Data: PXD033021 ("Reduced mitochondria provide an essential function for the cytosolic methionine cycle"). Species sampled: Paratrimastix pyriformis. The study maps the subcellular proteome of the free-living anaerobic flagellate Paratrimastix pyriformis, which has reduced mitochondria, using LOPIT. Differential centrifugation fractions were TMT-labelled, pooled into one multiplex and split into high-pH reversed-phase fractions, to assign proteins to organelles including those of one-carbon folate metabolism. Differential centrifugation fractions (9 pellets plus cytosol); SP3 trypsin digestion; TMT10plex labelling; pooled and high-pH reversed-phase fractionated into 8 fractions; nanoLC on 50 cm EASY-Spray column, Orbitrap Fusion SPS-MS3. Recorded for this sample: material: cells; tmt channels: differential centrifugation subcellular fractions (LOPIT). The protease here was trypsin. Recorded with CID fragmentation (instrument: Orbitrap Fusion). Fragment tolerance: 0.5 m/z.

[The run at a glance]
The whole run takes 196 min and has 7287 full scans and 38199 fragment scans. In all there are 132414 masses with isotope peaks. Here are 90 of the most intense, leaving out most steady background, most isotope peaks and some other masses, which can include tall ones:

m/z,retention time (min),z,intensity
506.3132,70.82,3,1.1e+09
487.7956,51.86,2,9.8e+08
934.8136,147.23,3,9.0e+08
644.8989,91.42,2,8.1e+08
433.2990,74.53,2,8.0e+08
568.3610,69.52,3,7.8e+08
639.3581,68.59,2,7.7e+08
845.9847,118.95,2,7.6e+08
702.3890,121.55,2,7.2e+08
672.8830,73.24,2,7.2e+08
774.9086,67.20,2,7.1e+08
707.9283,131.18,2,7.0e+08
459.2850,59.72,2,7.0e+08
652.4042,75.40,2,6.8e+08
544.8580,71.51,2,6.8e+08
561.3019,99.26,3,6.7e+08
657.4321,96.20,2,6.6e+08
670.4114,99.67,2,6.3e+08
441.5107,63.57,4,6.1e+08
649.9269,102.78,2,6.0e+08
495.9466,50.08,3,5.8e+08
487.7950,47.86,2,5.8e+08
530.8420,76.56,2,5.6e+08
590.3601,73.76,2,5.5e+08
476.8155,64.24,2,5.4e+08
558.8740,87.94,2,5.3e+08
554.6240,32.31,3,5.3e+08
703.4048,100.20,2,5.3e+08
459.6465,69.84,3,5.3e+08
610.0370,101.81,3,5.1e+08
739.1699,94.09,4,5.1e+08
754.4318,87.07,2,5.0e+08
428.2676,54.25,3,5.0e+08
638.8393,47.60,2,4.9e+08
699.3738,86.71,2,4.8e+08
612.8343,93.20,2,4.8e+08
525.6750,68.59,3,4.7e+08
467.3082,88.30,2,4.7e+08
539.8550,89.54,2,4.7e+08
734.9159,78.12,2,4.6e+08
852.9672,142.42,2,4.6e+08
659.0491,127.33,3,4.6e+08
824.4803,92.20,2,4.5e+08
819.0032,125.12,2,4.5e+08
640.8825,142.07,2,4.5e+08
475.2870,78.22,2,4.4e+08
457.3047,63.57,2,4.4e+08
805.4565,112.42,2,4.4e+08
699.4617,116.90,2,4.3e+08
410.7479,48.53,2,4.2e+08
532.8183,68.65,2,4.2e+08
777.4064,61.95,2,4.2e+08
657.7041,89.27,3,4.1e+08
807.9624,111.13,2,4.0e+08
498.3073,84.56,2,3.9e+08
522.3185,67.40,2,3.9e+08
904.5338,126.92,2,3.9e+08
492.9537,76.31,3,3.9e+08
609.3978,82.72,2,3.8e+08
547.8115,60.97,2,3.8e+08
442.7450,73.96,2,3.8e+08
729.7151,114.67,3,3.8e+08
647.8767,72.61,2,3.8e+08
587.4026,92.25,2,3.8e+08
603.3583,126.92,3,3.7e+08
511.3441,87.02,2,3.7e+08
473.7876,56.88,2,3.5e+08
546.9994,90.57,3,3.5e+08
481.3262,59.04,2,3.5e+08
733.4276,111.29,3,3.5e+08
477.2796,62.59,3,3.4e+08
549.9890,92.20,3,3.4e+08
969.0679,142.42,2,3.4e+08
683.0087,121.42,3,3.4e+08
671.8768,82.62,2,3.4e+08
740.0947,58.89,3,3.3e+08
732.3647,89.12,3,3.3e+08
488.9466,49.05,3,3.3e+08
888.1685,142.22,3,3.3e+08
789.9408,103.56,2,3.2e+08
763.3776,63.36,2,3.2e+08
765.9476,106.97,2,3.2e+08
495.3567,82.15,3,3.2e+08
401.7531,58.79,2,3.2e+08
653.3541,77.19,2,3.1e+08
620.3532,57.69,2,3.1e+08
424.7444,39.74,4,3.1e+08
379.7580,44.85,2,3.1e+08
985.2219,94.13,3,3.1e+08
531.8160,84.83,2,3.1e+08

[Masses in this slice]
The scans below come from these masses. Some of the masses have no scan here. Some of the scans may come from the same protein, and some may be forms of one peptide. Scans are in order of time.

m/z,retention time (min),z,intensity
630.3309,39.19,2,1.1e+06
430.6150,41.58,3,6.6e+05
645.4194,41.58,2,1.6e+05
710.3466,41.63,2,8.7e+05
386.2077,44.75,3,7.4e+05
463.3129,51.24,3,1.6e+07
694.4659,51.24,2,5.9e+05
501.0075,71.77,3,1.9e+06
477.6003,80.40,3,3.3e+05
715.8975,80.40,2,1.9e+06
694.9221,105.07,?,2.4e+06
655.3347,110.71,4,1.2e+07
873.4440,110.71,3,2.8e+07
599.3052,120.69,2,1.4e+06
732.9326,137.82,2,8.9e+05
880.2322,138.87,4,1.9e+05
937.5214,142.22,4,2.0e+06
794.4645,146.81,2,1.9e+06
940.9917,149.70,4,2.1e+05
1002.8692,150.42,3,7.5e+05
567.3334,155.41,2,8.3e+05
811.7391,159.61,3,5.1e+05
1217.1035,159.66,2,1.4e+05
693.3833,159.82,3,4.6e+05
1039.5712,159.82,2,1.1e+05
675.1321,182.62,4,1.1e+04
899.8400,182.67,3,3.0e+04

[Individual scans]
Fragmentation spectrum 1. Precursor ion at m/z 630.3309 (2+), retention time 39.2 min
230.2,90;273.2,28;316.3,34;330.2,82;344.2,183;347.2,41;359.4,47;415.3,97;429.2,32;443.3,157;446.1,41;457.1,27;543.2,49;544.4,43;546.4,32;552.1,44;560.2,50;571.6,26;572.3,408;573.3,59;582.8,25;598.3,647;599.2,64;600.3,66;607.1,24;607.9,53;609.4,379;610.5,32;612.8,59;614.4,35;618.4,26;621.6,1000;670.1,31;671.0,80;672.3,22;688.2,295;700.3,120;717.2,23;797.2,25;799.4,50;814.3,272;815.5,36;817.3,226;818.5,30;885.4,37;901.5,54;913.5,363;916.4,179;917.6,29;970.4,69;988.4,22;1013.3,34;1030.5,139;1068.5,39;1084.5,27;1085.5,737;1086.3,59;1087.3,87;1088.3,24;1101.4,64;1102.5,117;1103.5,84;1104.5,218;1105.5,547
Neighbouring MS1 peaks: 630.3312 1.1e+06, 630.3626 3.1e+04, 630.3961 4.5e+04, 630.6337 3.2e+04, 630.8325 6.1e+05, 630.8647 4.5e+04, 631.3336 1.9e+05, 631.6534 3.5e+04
Candidates, best first:
#1 [TMT6plex]-NVEQNVGDR (confidence 0.99)
Ion assignments: 273.2 y2-NH3+, 316.3 a1+, 330.2 y3-NH3+, 344.2 b1+, 347.2 y3+, 415.3 a2+, 429.2 y4-NH3+, 443.3 b2+, 446.1 y4+, 543.2 y5-NH3+, 560.2 y5+, 572.3 b3+, 573.3 b3+ isotope, 621.6 precursor-H2O++, 688.2 y6+, 700.3 b4+, 799.4 y7-H2O+, 814.3 b5+, 815.5 b5+ isotope, 817.3 y7+, 885.4 a6+, 913.5 b6+, 916.4 y8+, 917.6 y8+ isotope, 970.4 b7+, 1068.5 b8-NH3+, 1085.5 b8+

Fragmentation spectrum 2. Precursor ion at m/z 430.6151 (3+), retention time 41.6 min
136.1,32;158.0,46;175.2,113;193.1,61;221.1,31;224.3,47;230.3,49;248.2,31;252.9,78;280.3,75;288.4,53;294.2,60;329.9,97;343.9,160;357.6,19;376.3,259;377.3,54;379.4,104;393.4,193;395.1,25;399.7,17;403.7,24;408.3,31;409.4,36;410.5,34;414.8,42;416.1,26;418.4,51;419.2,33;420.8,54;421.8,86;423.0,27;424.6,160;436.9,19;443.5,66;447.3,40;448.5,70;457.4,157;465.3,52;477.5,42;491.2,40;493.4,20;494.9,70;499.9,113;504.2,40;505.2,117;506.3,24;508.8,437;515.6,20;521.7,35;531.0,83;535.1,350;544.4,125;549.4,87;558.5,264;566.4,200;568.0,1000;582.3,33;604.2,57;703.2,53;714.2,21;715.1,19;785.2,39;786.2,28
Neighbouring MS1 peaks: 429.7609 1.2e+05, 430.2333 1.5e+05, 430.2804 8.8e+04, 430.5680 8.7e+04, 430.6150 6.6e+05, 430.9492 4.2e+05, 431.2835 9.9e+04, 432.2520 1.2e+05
Candidates, best first:
#1 [TMT6plex]-K[TMT6plex]VVSGSVR (confidence 0.99)
Ion assignments: 175.2 y1+, 343.9 b2++ or y7-NH3++, 393.4 b3++, 424.6 precursor-H2O+++, 465.3 b5++, 499.9 b6-H2O++, 505.2 y5+, 506.3 y5+ isotope, 508.8 b6++, 549.4 b7-H2O++, 558.5 b7++, 604.2 y6+

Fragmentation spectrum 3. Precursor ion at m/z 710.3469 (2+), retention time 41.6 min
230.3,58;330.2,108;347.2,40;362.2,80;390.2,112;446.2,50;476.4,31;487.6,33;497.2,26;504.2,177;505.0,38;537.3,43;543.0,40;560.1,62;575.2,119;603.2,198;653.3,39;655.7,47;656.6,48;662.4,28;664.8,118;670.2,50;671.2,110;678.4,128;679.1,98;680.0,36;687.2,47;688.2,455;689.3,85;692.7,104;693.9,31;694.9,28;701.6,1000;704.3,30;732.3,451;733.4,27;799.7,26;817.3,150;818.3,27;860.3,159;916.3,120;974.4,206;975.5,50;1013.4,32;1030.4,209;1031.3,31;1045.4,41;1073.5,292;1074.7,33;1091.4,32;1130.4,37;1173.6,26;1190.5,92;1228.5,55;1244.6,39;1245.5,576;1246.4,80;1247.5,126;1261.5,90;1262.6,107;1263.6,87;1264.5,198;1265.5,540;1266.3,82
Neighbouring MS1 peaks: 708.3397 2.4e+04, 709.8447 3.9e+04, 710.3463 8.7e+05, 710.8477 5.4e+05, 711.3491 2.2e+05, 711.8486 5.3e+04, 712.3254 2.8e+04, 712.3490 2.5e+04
Relative to scan 1, this peptide measures about 160.03 Da heavier. Shared peaks include that scan's y3+, y4+, y6+, y7+ and y8+. Moved by the same mass: that scan's b1+ to 504.2 (b2+ here), b2+ to 603.2 (b3+ here), b3+ to 732.3 (b4+ here), b4+ to 860.3 (b5+ here), b5+ to 974.4 (b6+ here).
Candidates, best first:
#1 [TMT6plex]-C[Carbamidomethyl]NVEQNVGDR (confidence 0.99)
Ion assignments: 347.2 y3+, 362.2 a1+, 390.2 b1+, 446.2 y4+, 504.2 b2+, 505.0 b2+ isotope, 575.2 a3+, 603.2 b3+, 670.2 y6-H2O+, 671.2 y6-NH3+, 688.2 y6+, 689.3 y6+ isotope, 701.6 precursor-H2O++, 704.3 a4+, 732.3 b4+, 733.4 b4+ isotope, 817.3 y7+, 818.3 y7+ isotope, 860.3 b5+, 916.3 y8+, 974.4 b6+, 975.5 b6+ isotope, 1013.4 y9-NH3+, 1030.4 y9+, 1031.3 y9+ isotope, 1045.4 a7+, 1073.5 b7+, 1074.7 b7+ isotope, 1130.4 b8+, 1228.5 b9-NH3+, 1245.5 b9+, 1246.4 b9+ isotope

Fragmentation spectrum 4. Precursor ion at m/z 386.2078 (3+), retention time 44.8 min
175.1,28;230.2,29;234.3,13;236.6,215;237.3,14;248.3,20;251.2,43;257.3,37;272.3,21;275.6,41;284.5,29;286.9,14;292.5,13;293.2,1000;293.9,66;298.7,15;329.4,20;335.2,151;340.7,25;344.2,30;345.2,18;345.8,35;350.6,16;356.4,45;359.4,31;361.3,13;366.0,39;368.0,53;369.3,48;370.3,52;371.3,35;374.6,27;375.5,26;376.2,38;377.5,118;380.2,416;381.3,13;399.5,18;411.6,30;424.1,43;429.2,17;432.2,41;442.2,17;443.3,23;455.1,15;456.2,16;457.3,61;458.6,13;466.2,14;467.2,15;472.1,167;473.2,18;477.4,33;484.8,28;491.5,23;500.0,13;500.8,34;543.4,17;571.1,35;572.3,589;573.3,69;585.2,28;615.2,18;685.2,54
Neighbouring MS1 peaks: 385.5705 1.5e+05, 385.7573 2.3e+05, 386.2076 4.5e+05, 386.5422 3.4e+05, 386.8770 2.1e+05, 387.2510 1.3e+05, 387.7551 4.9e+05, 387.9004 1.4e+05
Candidates, best first:
#1 [TMT6plex]-NIDLHC[Carbamidomethyl]R (confidence 0.99)
Ion assignments: 175.1 y1+, 236.6 y3++, 293.2 y4++, 335.2 y2+, 344.2 b1+, 380.2 precursor-H2O+++, 457.3 b2+, 472.1 y3+, 473.2 y3+ isotope, 572.3 b3+, 573.3 b3+ isotope

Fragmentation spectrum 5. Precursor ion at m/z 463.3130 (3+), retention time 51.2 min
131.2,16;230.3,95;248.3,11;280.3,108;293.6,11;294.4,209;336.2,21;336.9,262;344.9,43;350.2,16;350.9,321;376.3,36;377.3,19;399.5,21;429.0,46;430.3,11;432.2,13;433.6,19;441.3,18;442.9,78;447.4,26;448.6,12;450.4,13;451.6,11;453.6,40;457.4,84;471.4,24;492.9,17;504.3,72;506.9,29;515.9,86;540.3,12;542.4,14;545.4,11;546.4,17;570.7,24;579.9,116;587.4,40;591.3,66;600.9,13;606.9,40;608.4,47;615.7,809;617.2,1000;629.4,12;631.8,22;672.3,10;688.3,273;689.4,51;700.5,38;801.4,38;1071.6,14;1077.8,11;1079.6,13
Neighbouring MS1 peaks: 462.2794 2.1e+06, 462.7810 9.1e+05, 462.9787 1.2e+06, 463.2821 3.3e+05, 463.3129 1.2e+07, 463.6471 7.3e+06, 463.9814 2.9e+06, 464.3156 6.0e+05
Candidates, best first:
#1 [TMT6plex]-K[TMT6plex]LPSGAK[TMT6plex] (confidence 0.99)
Ion assignments: 294.4 b1++, 344.9 y5++, 350.9 b2++, 376.3 y1+, 399.5 b3++, 442.9 b4++, 447.4 y2+, 457.4 precursor-H2O+++, 471.4 b5++, 504.3 y3+, 506.9 b6++, 587.4 b1+, 591.3 y4+, 688.3 y5+, 689.4 y5+ isotope, 700.5 b2+, 801.4 y6+

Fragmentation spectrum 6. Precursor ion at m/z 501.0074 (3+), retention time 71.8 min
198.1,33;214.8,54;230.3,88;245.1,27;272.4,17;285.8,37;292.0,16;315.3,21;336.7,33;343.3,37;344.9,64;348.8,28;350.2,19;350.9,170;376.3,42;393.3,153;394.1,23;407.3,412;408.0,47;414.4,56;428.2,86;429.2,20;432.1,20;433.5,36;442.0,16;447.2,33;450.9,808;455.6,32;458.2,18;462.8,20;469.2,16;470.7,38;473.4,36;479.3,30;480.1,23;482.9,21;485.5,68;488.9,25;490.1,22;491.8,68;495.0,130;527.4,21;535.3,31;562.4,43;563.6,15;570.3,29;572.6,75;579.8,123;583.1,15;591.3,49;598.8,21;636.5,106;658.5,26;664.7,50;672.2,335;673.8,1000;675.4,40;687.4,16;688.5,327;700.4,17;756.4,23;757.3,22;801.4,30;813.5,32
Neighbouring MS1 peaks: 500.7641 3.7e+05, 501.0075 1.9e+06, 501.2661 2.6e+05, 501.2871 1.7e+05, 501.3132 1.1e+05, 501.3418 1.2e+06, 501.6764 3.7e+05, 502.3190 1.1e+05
Compared with scan 5, the neutral mass is about 113.08 Da heavier. Recurring here: scan 5's y1+, y4+, y5+, y5++ and y6+. Moved by the same mass, divided by the ion's charge: that scan's b1++ to 350.9 (b2++ here), b2+ to 813.5 (b3+ here), b2++ to 407.3 (b3++ here).
Candidates, best first:
#1 [TMT6plex]-LK[TMT6plex]LPSGAK[TMT6plex] (confidence 0.99)
Ion assignments: 315.3 a1+, 343.3 b1+, 344.9 y5++, 350.9 b2++, 376.3 y1+, 407.3 b3++, 579.8 y7++, 591.3 y4+, 688.5 y5+, 801.4 y6+, 813.5 b3+

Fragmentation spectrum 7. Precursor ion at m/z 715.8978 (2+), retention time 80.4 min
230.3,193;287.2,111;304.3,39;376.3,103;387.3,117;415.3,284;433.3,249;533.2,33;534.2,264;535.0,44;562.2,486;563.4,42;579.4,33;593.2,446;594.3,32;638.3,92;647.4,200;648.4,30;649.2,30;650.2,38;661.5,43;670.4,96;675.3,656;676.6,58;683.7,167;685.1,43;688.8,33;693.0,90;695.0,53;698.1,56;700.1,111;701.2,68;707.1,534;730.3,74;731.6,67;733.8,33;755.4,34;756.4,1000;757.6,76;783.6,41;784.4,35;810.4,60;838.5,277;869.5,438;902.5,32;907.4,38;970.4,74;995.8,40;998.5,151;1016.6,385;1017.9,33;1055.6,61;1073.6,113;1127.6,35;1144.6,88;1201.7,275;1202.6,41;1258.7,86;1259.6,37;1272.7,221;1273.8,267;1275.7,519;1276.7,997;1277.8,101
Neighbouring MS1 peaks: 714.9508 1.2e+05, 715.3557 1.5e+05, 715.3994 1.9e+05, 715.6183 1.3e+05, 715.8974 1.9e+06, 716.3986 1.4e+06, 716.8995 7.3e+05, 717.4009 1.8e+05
Candidates, best first:
#1 [TMT6plex]-GQFIYC[Carbamidomethyl]GK[TMT6plex] (confidence 0.99)
Ion assignments: 287.2 b1+, 376.3 y1+, 387.3 a2+, 415.3 b2+, 433.3 y2+, 534.2 a3+, 562.2 b3+, 563.4 b3+ isotope, 593.2 y3+, 594.3 y3+ isotope, 647.4 a4+, 675.3 b4+, 707.1 precursor-H2O++, 756.4 y4+, 810.4 a5+, 838.5 b5+, 869.5 y5+, 970.4 a6+, 998.5 b6+, 1016.6 y6+, 1055.6 b7+, 1127.6 y7-NH3+, 1144.6 y7+

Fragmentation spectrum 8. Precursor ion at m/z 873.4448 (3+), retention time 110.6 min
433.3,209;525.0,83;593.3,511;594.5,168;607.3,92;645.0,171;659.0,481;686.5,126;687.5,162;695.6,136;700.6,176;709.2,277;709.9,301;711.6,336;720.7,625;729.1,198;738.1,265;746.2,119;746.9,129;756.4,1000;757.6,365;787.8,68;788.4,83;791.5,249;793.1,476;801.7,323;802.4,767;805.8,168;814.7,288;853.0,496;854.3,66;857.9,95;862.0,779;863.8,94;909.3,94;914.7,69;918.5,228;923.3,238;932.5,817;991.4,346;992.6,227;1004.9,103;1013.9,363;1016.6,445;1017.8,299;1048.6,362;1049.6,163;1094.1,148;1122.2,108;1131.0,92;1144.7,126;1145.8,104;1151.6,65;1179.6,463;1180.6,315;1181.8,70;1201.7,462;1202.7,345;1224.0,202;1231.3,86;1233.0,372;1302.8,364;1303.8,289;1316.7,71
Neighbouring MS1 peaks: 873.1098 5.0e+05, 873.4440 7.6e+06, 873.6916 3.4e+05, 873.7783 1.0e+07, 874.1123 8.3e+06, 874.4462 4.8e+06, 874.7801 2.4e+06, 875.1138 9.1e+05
Against scan 7, this peptide measures about 1187.53 Da heavier. Shared peaks include that scan's y2+, y3+, y4+, y6+ and y7+.
Candidates, best first:
#1 [TMT6plex]-ETFLAAEGMHTGQFIYC[Carbamidomethyl]GK[TMT6plex] (confidence 0.99)
Ion assignments: 433.3 y2+, 593.3 y3+, 594.5 y3+ isotope, 607.3 b3+, 659.0 b10++, 700.6 b11-H2O++, 709.2 b11++, 720.7 y10++ or y17+++, 729.1 b12-H2O++, 738.1 b12++, 756.4 y4+, 757.6 y4+ isotope, 791.5 b5+, 793.1 b13-H2O++, 814.7 y12++, 914.7 y14++, 932.5 b15++, 991.4 b7+, 992.6 b7+ isotope, 1013.9 b16++, 1016.6 y6+, 1048.6 b8+, 1049.6 b8+ isotope, 1122.2 b18++, 1131.0 y18++, 1144.7 y7+, 1145.8 y7+ isotope, 1151.6 a9+, 1179.6 b9+, 1180.6 b9+ isotope, 1201.7 y8+, 1202.7 y8+ isotope, 1302.8 y9+, 1303.8 y9+ isotope, 1316.7 b10+

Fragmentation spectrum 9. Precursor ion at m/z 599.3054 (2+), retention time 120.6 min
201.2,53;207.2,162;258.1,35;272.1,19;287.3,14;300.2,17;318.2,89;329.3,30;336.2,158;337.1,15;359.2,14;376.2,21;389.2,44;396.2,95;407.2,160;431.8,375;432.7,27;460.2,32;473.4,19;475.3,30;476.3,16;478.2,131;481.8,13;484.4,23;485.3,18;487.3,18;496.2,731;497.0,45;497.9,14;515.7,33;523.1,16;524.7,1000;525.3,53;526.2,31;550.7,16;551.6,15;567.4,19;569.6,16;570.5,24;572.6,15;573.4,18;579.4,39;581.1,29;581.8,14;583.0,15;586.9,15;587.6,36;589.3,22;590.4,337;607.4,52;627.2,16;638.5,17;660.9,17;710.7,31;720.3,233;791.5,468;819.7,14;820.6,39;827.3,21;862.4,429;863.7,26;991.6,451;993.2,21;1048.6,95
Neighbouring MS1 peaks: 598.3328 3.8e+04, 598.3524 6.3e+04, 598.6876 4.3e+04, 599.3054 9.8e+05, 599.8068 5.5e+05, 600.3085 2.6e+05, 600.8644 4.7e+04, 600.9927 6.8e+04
Against scan 8, this peptide measures about 1420.72 Da lighter. Recurring here: scan 8's b3+, b5+, b7+ and b8+.
Candidates, best first:
#1 [TMT6plex]-ETFLAAEGM (confidence 0.99)
Ion assignments: 207.2 y2+, 318.2 y3-H2O+, 336.2 y3+, 389.2 y4-H2O+, 407.2 y4+, 478.2 y5+, 579.4 a3+, 589.3 b3-H2O+, 590.4 precursor-H2O++, 607.4 b3+, 720.3 y7-H2O+ or b4+, 791.5 b5+, 862.4 b6+, 991.6 b7+, 1048.6 b8+

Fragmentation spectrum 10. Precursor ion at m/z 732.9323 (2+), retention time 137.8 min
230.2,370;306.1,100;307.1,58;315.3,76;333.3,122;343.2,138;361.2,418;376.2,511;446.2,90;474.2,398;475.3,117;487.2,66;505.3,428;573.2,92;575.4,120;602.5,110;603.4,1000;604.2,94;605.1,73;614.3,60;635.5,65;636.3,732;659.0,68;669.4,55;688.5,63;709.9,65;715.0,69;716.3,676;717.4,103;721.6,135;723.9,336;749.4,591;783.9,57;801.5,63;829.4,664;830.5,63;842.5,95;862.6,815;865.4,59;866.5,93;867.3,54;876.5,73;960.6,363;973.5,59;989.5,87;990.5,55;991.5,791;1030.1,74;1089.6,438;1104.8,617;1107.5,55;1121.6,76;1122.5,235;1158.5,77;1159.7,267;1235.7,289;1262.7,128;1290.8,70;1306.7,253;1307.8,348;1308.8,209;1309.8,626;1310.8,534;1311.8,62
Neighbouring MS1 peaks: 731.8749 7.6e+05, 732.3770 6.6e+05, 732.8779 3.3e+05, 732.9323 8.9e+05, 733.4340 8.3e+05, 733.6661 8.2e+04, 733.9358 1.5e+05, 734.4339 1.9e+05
Candidates, best first:
#1 [TMT6plex]-MLELLMEK[TMT6plex] (confidence 0.99)
Ion assignments: 333.3 a1+, 361.2 b1+, 376.2 y1+, 446.2 a2+, 474.2 b2+, 475.3 b2+ isotope, 505.3 y2+, 575.4 a3+, 603.4 b3+, 604.2 b3+ isotope, 636.3 y3+, 716.3 b4+, 717.4 b4+ isotope, 723.9 precursor-H2O++, 749.4 y4+, 801.5 a5+, 829.4 b5+, 830.5 b5+ isotope, 862.6 y5+, 960.6 b6+, 973.5 y6-H2O+, 991.5 y6+, 1089.6 b7+, 1104.8 y7+

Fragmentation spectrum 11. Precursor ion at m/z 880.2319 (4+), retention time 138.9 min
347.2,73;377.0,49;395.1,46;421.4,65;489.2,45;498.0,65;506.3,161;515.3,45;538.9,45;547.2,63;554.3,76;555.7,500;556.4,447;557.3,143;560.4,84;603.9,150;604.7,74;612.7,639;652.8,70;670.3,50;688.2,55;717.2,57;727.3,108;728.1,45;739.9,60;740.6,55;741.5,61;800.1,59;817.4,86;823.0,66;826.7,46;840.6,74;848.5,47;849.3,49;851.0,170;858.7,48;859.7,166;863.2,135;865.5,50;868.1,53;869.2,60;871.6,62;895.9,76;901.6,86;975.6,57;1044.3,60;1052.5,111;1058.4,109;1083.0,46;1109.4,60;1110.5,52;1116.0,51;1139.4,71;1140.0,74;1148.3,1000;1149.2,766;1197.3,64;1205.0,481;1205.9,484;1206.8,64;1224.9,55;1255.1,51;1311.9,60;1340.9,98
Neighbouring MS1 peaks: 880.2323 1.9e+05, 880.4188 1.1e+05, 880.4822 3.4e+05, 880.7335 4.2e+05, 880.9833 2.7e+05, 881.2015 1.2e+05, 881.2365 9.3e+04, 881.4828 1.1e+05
Against scan 1, the neutral mass is about 2258.25 Da heavier. The peaks in common include scan 1's y3+, y5+ and y7+.
Candidates, best first:
#1 K[TMT6plex]AQLAVGNVLPIGNLPEGTIIC[Carbamidomethyl]NVEQNVGDR (confidence 0.75)
#2 [TMT6plex]-KAQLAVGNVLPIGNLPEGTIIC[Carbamidomethyl]NVEQNVGDR (confidence 0.20)
Same sequence; the site is what is uncertain.
Ion assignments (first sequence): 347.2 y3+, 506.3 b8++, 555.7 b9++, 560.4 y5+, 612.7 b10++, 741.5 b5+, 817.4 y7+, 840.6 b6+, 851.0 b15-H2O++ or b15-NH3++, 859.7 b15++, 1148.3 y21++, 1205.0 y22++, 1205.9 b10-H2O+

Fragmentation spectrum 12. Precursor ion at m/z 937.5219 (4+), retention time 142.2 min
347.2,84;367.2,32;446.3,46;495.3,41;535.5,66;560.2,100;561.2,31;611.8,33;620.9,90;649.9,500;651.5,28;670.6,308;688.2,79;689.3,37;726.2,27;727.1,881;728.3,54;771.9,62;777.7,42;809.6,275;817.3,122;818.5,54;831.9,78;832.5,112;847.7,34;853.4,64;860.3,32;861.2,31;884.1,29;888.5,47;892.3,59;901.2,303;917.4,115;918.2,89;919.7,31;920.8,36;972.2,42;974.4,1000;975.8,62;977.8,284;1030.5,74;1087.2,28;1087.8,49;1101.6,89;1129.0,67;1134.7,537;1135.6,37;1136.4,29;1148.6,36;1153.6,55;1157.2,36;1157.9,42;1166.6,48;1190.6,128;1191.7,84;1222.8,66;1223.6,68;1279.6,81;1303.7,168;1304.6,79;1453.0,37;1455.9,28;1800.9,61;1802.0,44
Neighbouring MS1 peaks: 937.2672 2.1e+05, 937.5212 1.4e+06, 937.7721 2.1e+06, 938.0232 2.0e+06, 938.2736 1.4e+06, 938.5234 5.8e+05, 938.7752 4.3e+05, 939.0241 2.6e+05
Against scan 3, this peptide measures about 2327.38 Da heavier. Recurring here: that scan's y3+, y4+, y6+, y7+ and y9+.
Candidates, best first:
#1 [TMT6plex]-K[TMT6plex]AQLAVGNVLPIGNLPEGTIIC[Carbamidomethyl]NVEQNVGDR (confidence 0.99)
Ion assignments: 347.2 y3+, 446.3 y4+, 535.5 b6++, 560.2 y5+, 561.2 y5+ isotope, 620.9 b8++, 670.6 b9++, 688.2 y6+, 689.3 y6+ isotope, 727.1 b10++, 817.3 y7+, 832.5 b12++, 901.2 y16++, 917.4 b14++, 974.4 b15++, 1030.5 y9+, 1087.2 b17++, 1157.2 b19-H2O++, 1190.6 y10+, 1191.7 y10+ isotope, 1279.6 b21++, 1303.7 y11+, 1304.6 y11+ isotope, 1453.0 b10+, 1800.9 y16+, 1802.0 y16+ isotope

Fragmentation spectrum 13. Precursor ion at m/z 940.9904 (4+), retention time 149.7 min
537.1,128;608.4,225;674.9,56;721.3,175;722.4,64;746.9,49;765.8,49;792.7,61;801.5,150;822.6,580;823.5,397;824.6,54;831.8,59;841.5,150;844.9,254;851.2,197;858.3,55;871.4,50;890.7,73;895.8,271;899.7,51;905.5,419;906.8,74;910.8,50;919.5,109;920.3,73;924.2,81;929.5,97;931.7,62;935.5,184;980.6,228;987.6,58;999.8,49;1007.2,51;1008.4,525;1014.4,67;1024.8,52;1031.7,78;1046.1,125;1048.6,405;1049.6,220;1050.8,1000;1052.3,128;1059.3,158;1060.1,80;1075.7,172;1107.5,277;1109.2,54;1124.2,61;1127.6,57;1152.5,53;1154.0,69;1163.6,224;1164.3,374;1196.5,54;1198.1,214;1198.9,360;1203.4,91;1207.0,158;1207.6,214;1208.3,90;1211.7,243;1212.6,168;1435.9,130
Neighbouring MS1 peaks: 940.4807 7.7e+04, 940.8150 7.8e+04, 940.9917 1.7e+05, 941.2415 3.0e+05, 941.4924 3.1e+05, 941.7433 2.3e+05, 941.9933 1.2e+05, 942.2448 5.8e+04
Candidates, best first:
#1 [TMT6plex]-LEAEEQYAPLRDPENDLISHYILTLAYAQR (confidence 0.99)
Ion assignments: 608.4 y5+, 674.9 y11++, 721.3 y6+, 722.4 y6+ isotope, 801.5 b5+, 822.6 y7+, 823.5 y7+ isotope, 871.4 b13++, 905.5 b21+++, 929.5 b6+, 935.5 y8+, 980.6 b23+++, 1031.7 y9-NH3+, 1048.6 y9+, 1049.6 y9+ isotope, 1050.8 b16++, 1059.3 y18++, 1075.7 b26+++ or b7-NH3+, 1107.5 b17++ or y19-H2O++, 1163.6 b8+ or b18++, 1198.1 b19-H2O++, 1207.0 b19++, 1211.7 y10+, 1212.6 y10+ isotope, 1435.9 y12+

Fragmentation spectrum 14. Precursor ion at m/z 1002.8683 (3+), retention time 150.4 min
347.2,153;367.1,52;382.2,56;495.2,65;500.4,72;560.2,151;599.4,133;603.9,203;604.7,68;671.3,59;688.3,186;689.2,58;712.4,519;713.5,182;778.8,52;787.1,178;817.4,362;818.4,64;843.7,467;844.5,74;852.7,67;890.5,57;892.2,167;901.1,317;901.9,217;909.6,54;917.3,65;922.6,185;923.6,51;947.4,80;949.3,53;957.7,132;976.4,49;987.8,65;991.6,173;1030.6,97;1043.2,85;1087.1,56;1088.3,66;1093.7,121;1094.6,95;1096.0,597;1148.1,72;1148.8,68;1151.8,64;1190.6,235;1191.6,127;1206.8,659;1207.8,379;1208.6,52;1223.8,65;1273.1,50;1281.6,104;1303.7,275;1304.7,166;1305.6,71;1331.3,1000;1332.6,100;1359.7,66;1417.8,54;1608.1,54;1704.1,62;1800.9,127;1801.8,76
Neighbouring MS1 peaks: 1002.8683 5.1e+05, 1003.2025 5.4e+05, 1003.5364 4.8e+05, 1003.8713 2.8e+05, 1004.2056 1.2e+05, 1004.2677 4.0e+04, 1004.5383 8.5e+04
Against scan 12, this peptide measures about 740.48 Da lighter. Recurring here: scan 12's y3+, y5+, y6+, y7+, y9+, y10+, y16+ and y16++. Shifted by that mass, divided by the ion's charge: scan 12's b10+ to 712.4 (b5+ here), b15++ to 603.9 (b10++ here).
Candidates, best first:
#1 [TMT6plex]-VGNVLPIGNLPEGTIIC[Carbamidomethyl]NVEQNVGDR (confidence 0.99)
Ion assignments: 347.2 y3+, 500.4 b3+, 560.2 y5+, 599.4 b4+, 603.9 b10++, 671.3 y6-NH3+, 688.3 y6+, 689.2 y6+ isotope, 712.4 b5+, 713.5 b5+ isotope, 787.1 b14-H2O++, 817.4 y7+, 818.4 y7+ isotope, 843.7 b15-H2O++ or y15-H2O++, 892.2 y16-H2O++, 901.1 y16++, 922.6 b7+, 923.6 b7+ isotope, 957.7 y17++, 1030.6 y9+, 1043.2 y19++, 1093.7 b9+, 1094.6 b9+ isotope, 1096.0 b19++, 1148.1 y21++, 1190.6 y10+, 1191.6 y10+ isotope, 1206.8 b10+, 1207.8 b10+ isotope, 1281.6 b22++, 1303.7 y11+ or b11+, 1704.1 b15+, 1800.9 y16+, 1801.8 y16+ isotope

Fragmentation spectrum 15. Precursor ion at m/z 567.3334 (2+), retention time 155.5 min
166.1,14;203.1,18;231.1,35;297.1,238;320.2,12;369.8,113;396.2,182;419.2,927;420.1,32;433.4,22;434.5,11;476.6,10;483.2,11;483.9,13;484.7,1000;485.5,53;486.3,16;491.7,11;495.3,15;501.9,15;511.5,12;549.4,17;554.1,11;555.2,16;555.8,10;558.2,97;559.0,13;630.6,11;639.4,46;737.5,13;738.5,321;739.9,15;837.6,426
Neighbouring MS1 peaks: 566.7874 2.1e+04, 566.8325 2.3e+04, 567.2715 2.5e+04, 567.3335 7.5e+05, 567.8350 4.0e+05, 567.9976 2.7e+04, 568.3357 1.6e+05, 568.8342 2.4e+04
Candidates, best first:
#1 [TMT6plex]-GAPLAVVMF (confidence 0.99)
Ion assignments: 166.1 y1+, 297.1 y2+, 396.2 y3+, 558.2 precursor-H2O++, 639.4 b5+, 738.5 b6+, 837.6 b7+

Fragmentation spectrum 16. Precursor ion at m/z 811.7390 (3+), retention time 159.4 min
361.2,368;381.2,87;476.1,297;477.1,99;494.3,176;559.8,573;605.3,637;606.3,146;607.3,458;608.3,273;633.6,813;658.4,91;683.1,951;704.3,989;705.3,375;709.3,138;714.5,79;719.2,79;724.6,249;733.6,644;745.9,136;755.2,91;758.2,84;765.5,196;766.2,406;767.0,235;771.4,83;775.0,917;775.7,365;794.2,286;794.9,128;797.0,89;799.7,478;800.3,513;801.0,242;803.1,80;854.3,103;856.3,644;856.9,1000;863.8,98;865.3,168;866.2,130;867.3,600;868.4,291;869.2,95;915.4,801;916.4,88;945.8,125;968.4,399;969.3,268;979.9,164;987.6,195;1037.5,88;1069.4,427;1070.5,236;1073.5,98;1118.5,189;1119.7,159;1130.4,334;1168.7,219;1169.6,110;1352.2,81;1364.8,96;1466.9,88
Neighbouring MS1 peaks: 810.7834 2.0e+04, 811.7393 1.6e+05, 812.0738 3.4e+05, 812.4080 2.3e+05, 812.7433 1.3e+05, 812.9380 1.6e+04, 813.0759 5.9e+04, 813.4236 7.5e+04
Candidates, best first:
#1 [TMT6plex]-TLYPPADMFVTTYVEDWR (confidence 0.99)
Ion assignments: 361.2 y2+, 476.1 y3+, 477.1 y3+ isotope, 559.8 b8++, 605.3 y4+, 606.3 y4+ isotope, 607.3 b3+, 633.6 b9++, 658.4 y10++, 683.1 b10++, 704.3 y5+, 705.3 y5+ isotope, 733.6 b11++, 775.0 b12-H2O++, 865.3 y14++ or b13++, 867.3 y6+, 868.4 y6+ isotope, 915.4 b14++, 968.4 y7+, 969.3 y7+ isotope, 979.9 b15++, 1069.4 y8+, 1070.5 y8+ isotope, 1118.5 b8+, 1130.4 b17++, 1168.7 y9+, 1169.6 y9+ isotope, 1364.8 b10+

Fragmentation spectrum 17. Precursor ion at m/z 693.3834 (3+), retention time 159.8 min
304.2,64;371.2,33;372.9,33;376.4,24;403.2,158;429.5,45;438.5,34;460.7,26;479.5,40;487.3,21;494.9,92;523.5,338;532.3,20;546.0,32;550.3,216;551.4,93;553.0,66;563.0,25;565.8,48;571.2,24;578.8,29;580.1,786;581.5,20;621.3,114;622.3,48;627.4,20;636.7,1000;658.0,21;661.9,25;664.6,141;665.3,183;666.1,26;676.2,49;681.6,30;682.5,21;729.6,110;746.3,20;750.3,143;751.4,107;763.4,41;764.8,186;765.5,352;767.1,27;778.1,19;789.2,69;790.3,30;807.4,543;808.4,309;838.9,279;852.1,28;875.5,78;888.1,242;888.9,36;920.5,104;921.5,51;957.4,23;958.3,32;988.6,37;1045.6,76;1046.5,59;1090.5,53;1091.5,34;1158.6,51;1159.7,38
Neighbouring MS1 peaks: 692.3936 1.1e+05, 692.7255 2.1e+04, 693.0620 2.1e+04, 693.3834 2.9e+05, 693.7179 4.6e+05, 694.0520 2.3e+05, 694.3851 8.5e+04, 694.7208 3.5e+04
Candidates, best first:
#1 [TMT6plex]-SEQTSILGIIGEAFVER (confidence 0.99)
Ion assignments: 304.2 y2+, 403.2 y3+, 460.7 y8++, 494.9 b7++, 523.5 b8++, 532.3 y4-H2O+, 546.0 y10++, 550.3 y4+, 551.4 y4+ isotope, 580.1 b9++, 621.3 y5+, 622.3 y5+ isotope, 636.7 b10++, 665.3 b11++, 729.6 b12++, 750.3 y6+, 764.8 b13++, 807.4 y7+, 808.4 y7+ isotope, 838.9 b14++, 875.5 b6+, 888.1 b15++, 920.5 y8+, 921.5 y8+ isotope, 988.6 b7+, 1045.6 b8+, 1046.5 b8+ isotope, 1090.5 y10+, 1091.5 y10+ isotope, 1158.6 b9+, 1159.7 b9+ isotope

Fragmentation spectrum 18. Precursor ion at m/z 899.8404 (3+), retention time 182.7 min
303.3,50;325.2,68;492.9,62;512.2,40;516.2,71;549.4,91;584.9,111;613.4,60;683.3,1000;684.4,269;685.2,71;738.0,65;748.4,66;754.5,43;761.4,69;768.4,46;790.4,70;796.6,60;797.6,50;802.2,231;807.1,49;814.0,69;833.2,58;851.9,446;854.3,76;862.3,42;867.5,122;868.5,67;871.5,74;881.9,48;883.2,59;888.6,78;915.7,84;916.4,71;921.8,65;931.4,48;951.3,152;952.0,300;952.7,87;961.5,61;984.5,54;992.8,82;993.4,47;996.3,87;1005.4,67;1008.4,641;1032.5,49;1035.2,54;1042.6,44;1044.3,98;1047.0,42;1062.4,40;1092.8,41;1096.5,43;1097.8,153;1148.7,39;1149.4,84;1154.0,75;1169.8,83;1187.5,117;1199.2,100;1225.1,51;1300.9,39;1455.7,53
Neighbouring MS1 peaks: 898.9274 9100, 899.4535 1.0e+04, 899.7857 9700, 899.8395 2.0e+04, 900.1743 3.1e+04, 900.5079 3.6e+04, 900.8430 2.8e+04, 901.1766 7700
Candidates, best first:
#1 [TMT6plex]-TEAGVALLLADGDFVEALPALVQR (confidence 0.90)
Ion assignments: 549.4 b9++, 584.9 b10++, 683.3 y6+, 684.4 y6+ isotope, 796.6 y7+, 802.2 b14++, 851.9 b15++, 867.5 y8+, 868.5 y8+ isotope, 871.5 b7+, 915.7 b16++, 952.0 b17++, 984.5 b8+, 996.3 y9+, 1008.4 b18++, 1097.8 b9+, 1148.7 b21++, 1455.7 b13+

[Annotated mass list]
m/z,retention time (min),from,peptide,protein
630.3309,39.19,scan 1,[TMT6plex]-NVEQNVGDR,60S ribosomal protein L8-3 (A0ABQ8UP62)
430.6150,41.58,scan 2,[TMT6plex]-K[TMT6plex]VVSGSVR,60S ribosomal protein L8-3 (A0ABQ8UP62)
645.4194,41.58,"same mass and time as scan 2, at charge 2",[TMT6plex]-K[TMT6plex]VVSGSVR,60S ribosomal protein L8-3 (A0ABQ8UP62)
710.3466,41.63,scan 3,[TMT6plex]-C[Carbamidomethyl]NVEQNVGDR,60S ribosomal protein L8-3 (A0ABQ8UP62)
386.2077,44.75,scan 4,[TMT6plex]-NIDLHC[Carbamidomethyl]R,DNA primase large subunit (A0ABQ8UAU7)
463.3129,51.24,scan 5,[TMT6plex]-K[TMT6plex]LPSGAK[TMT6plex],60S ribosomal protein L8-3 (A0ABQ8UP62)
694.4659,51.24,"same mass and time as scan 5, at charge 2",[TMT6plex]-K[TMT6plex]LPSGAK[TMT6plex],60S ribosomal protein L8-3 (A0ABQ8UP62)
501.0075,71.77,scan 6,[TMT6plex]-LK[TMT6plex]LPSGAK[TMT6plex],60S ribosomal protein L8-3 (A0ABQ8UP62)
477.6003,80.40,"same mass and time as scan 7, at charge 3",[TMT6plex]-GQFIYC[Carbamidomethyl]GK[TMT6plex],60S ribosomal protein L8-3 (A0ABQ8UP62)
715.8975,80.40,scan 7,[TMT6plex]-GQFIYC[Carbamidomethyl]GK[TMT6plex],60S ribosomal protein L8-3 (A0ABQ8UP62)
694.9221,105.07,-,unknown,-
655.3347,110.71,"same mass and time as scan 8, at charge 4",[TMT6plex]-ETFLAAEGMHTGQFIYC[Carbamidomethyl]GK[TMT6plex],60S ribosomal protein L8-3 (A0ABQ8UP62)
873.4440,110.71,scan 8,[TMT6plex]-ETFLAAEGMHTGQFIYC[Carbamidomethyl]GK[TMT6plex],60S ribosomal protein L8-3 (A0ABQ8UP62)
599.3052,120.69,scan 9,[TMT6plex]-ETFLAAEGM,60S ribosomal protein L8-3 (A0ABQ8UP62)
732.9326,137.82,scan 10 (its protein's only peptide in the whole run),[TMT6plex]-MLELLMEK[TMT6plex],Meiotic nuclear division protein 1 (A0ABQ8ULH7) (rests on one peptide)
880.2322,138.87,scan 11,K[TMT6plex]AQLAVGNVLPIGNLPEGTIIC[Carbamidomethyl]NVEQNVGDR (site uncertain),60S ribosomal protein L8-3 (A0ABQ8UP62)
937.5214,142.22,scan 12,[TMT6plex]-K[TMT6plex]AQLAVGNVLPIGNLPEGTIIC[Carbamidomethyl]NVEQNVGDR,60S ribosomal protein L8-3 (A0ABQ8UP62)
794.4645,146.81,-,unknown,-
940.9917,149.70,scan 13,[TMT6plex]-LEAEEQYAPLRDPENDLISHYILTLAYAQR,DNA primase large subunit (A0ABQ8UAU7)
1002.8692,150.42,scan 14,[TMT6plex]-VGNVLPIGNLPEGTIIC[Carbamidomethyl]NVEQNVGDR,60S ribosomal protein L8-3 (A0ABQ8UP62)
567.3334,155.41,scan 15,[TMT6plex]-GAPLAVVMF,60S ribosomal protein L8-3 (A0ABQ8UP62)
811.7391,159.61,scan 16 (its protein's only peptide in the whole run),[TMT6plex]-TLYPPADMFVTTYVEDWR,Uncharacterized protein (A0ABQ8UGS2) (rests on one peptide)
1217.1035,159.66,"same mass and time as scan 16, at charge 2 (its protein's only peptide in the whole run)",[TMT6plex]-TLYPPADMFVTTYVEDWR,Uncharacterized protein (A0ABQ8UGS2) (rests on one peptide)
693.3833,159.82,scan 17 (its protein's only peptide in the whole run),[TMT6plex]-SEQTSILGIIGEAFVER,Group XIIA secretory phospholipase A2 (A0ABQ8UMA6) (rests on one peptide)
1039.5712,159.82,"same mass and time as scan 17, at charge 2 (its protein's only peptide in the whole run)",[TMT6plex]-SEQTSILGIIGEAFVER,Group XIIA secretory phospholipase A2 (A0ABQ8UMA6) (rests on one peptide)
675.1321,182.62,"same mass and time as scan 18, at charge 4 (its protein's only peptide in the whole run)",[TMT6plex]-TEAGVALLLADGDFVEALPALVQR,ARM repeat N-terminal plant domain-containing protein (A0ABQ8UVK8) (rests on one peptide)
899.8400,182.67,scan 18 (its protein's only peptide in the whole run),[TMT6plex]-TEAGVALLLADGDFVEALPALVQR,ARM repeat N-terminal plant domain-containing protein (A0ABQ8UVK8) (rests on one peptide)

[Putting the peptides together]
- Scans 1, 2, 3, 5, 6, 7, 8, 9, 11, 12, 14 and 15: 11 peptides of 60S ribosomal protein L8-3 (PAPYR_2809, A0ABQ8UP62). These scans cover residues 548-556, 567-616 and 641-656 of its 748 residues.
- Scans 4 and 13: 2 peptides of DNA primase large subunit (PAPYR_8326, A0ABQ8UAU7). These scans cover residues 76-105 and 280-286 of its 497 residues.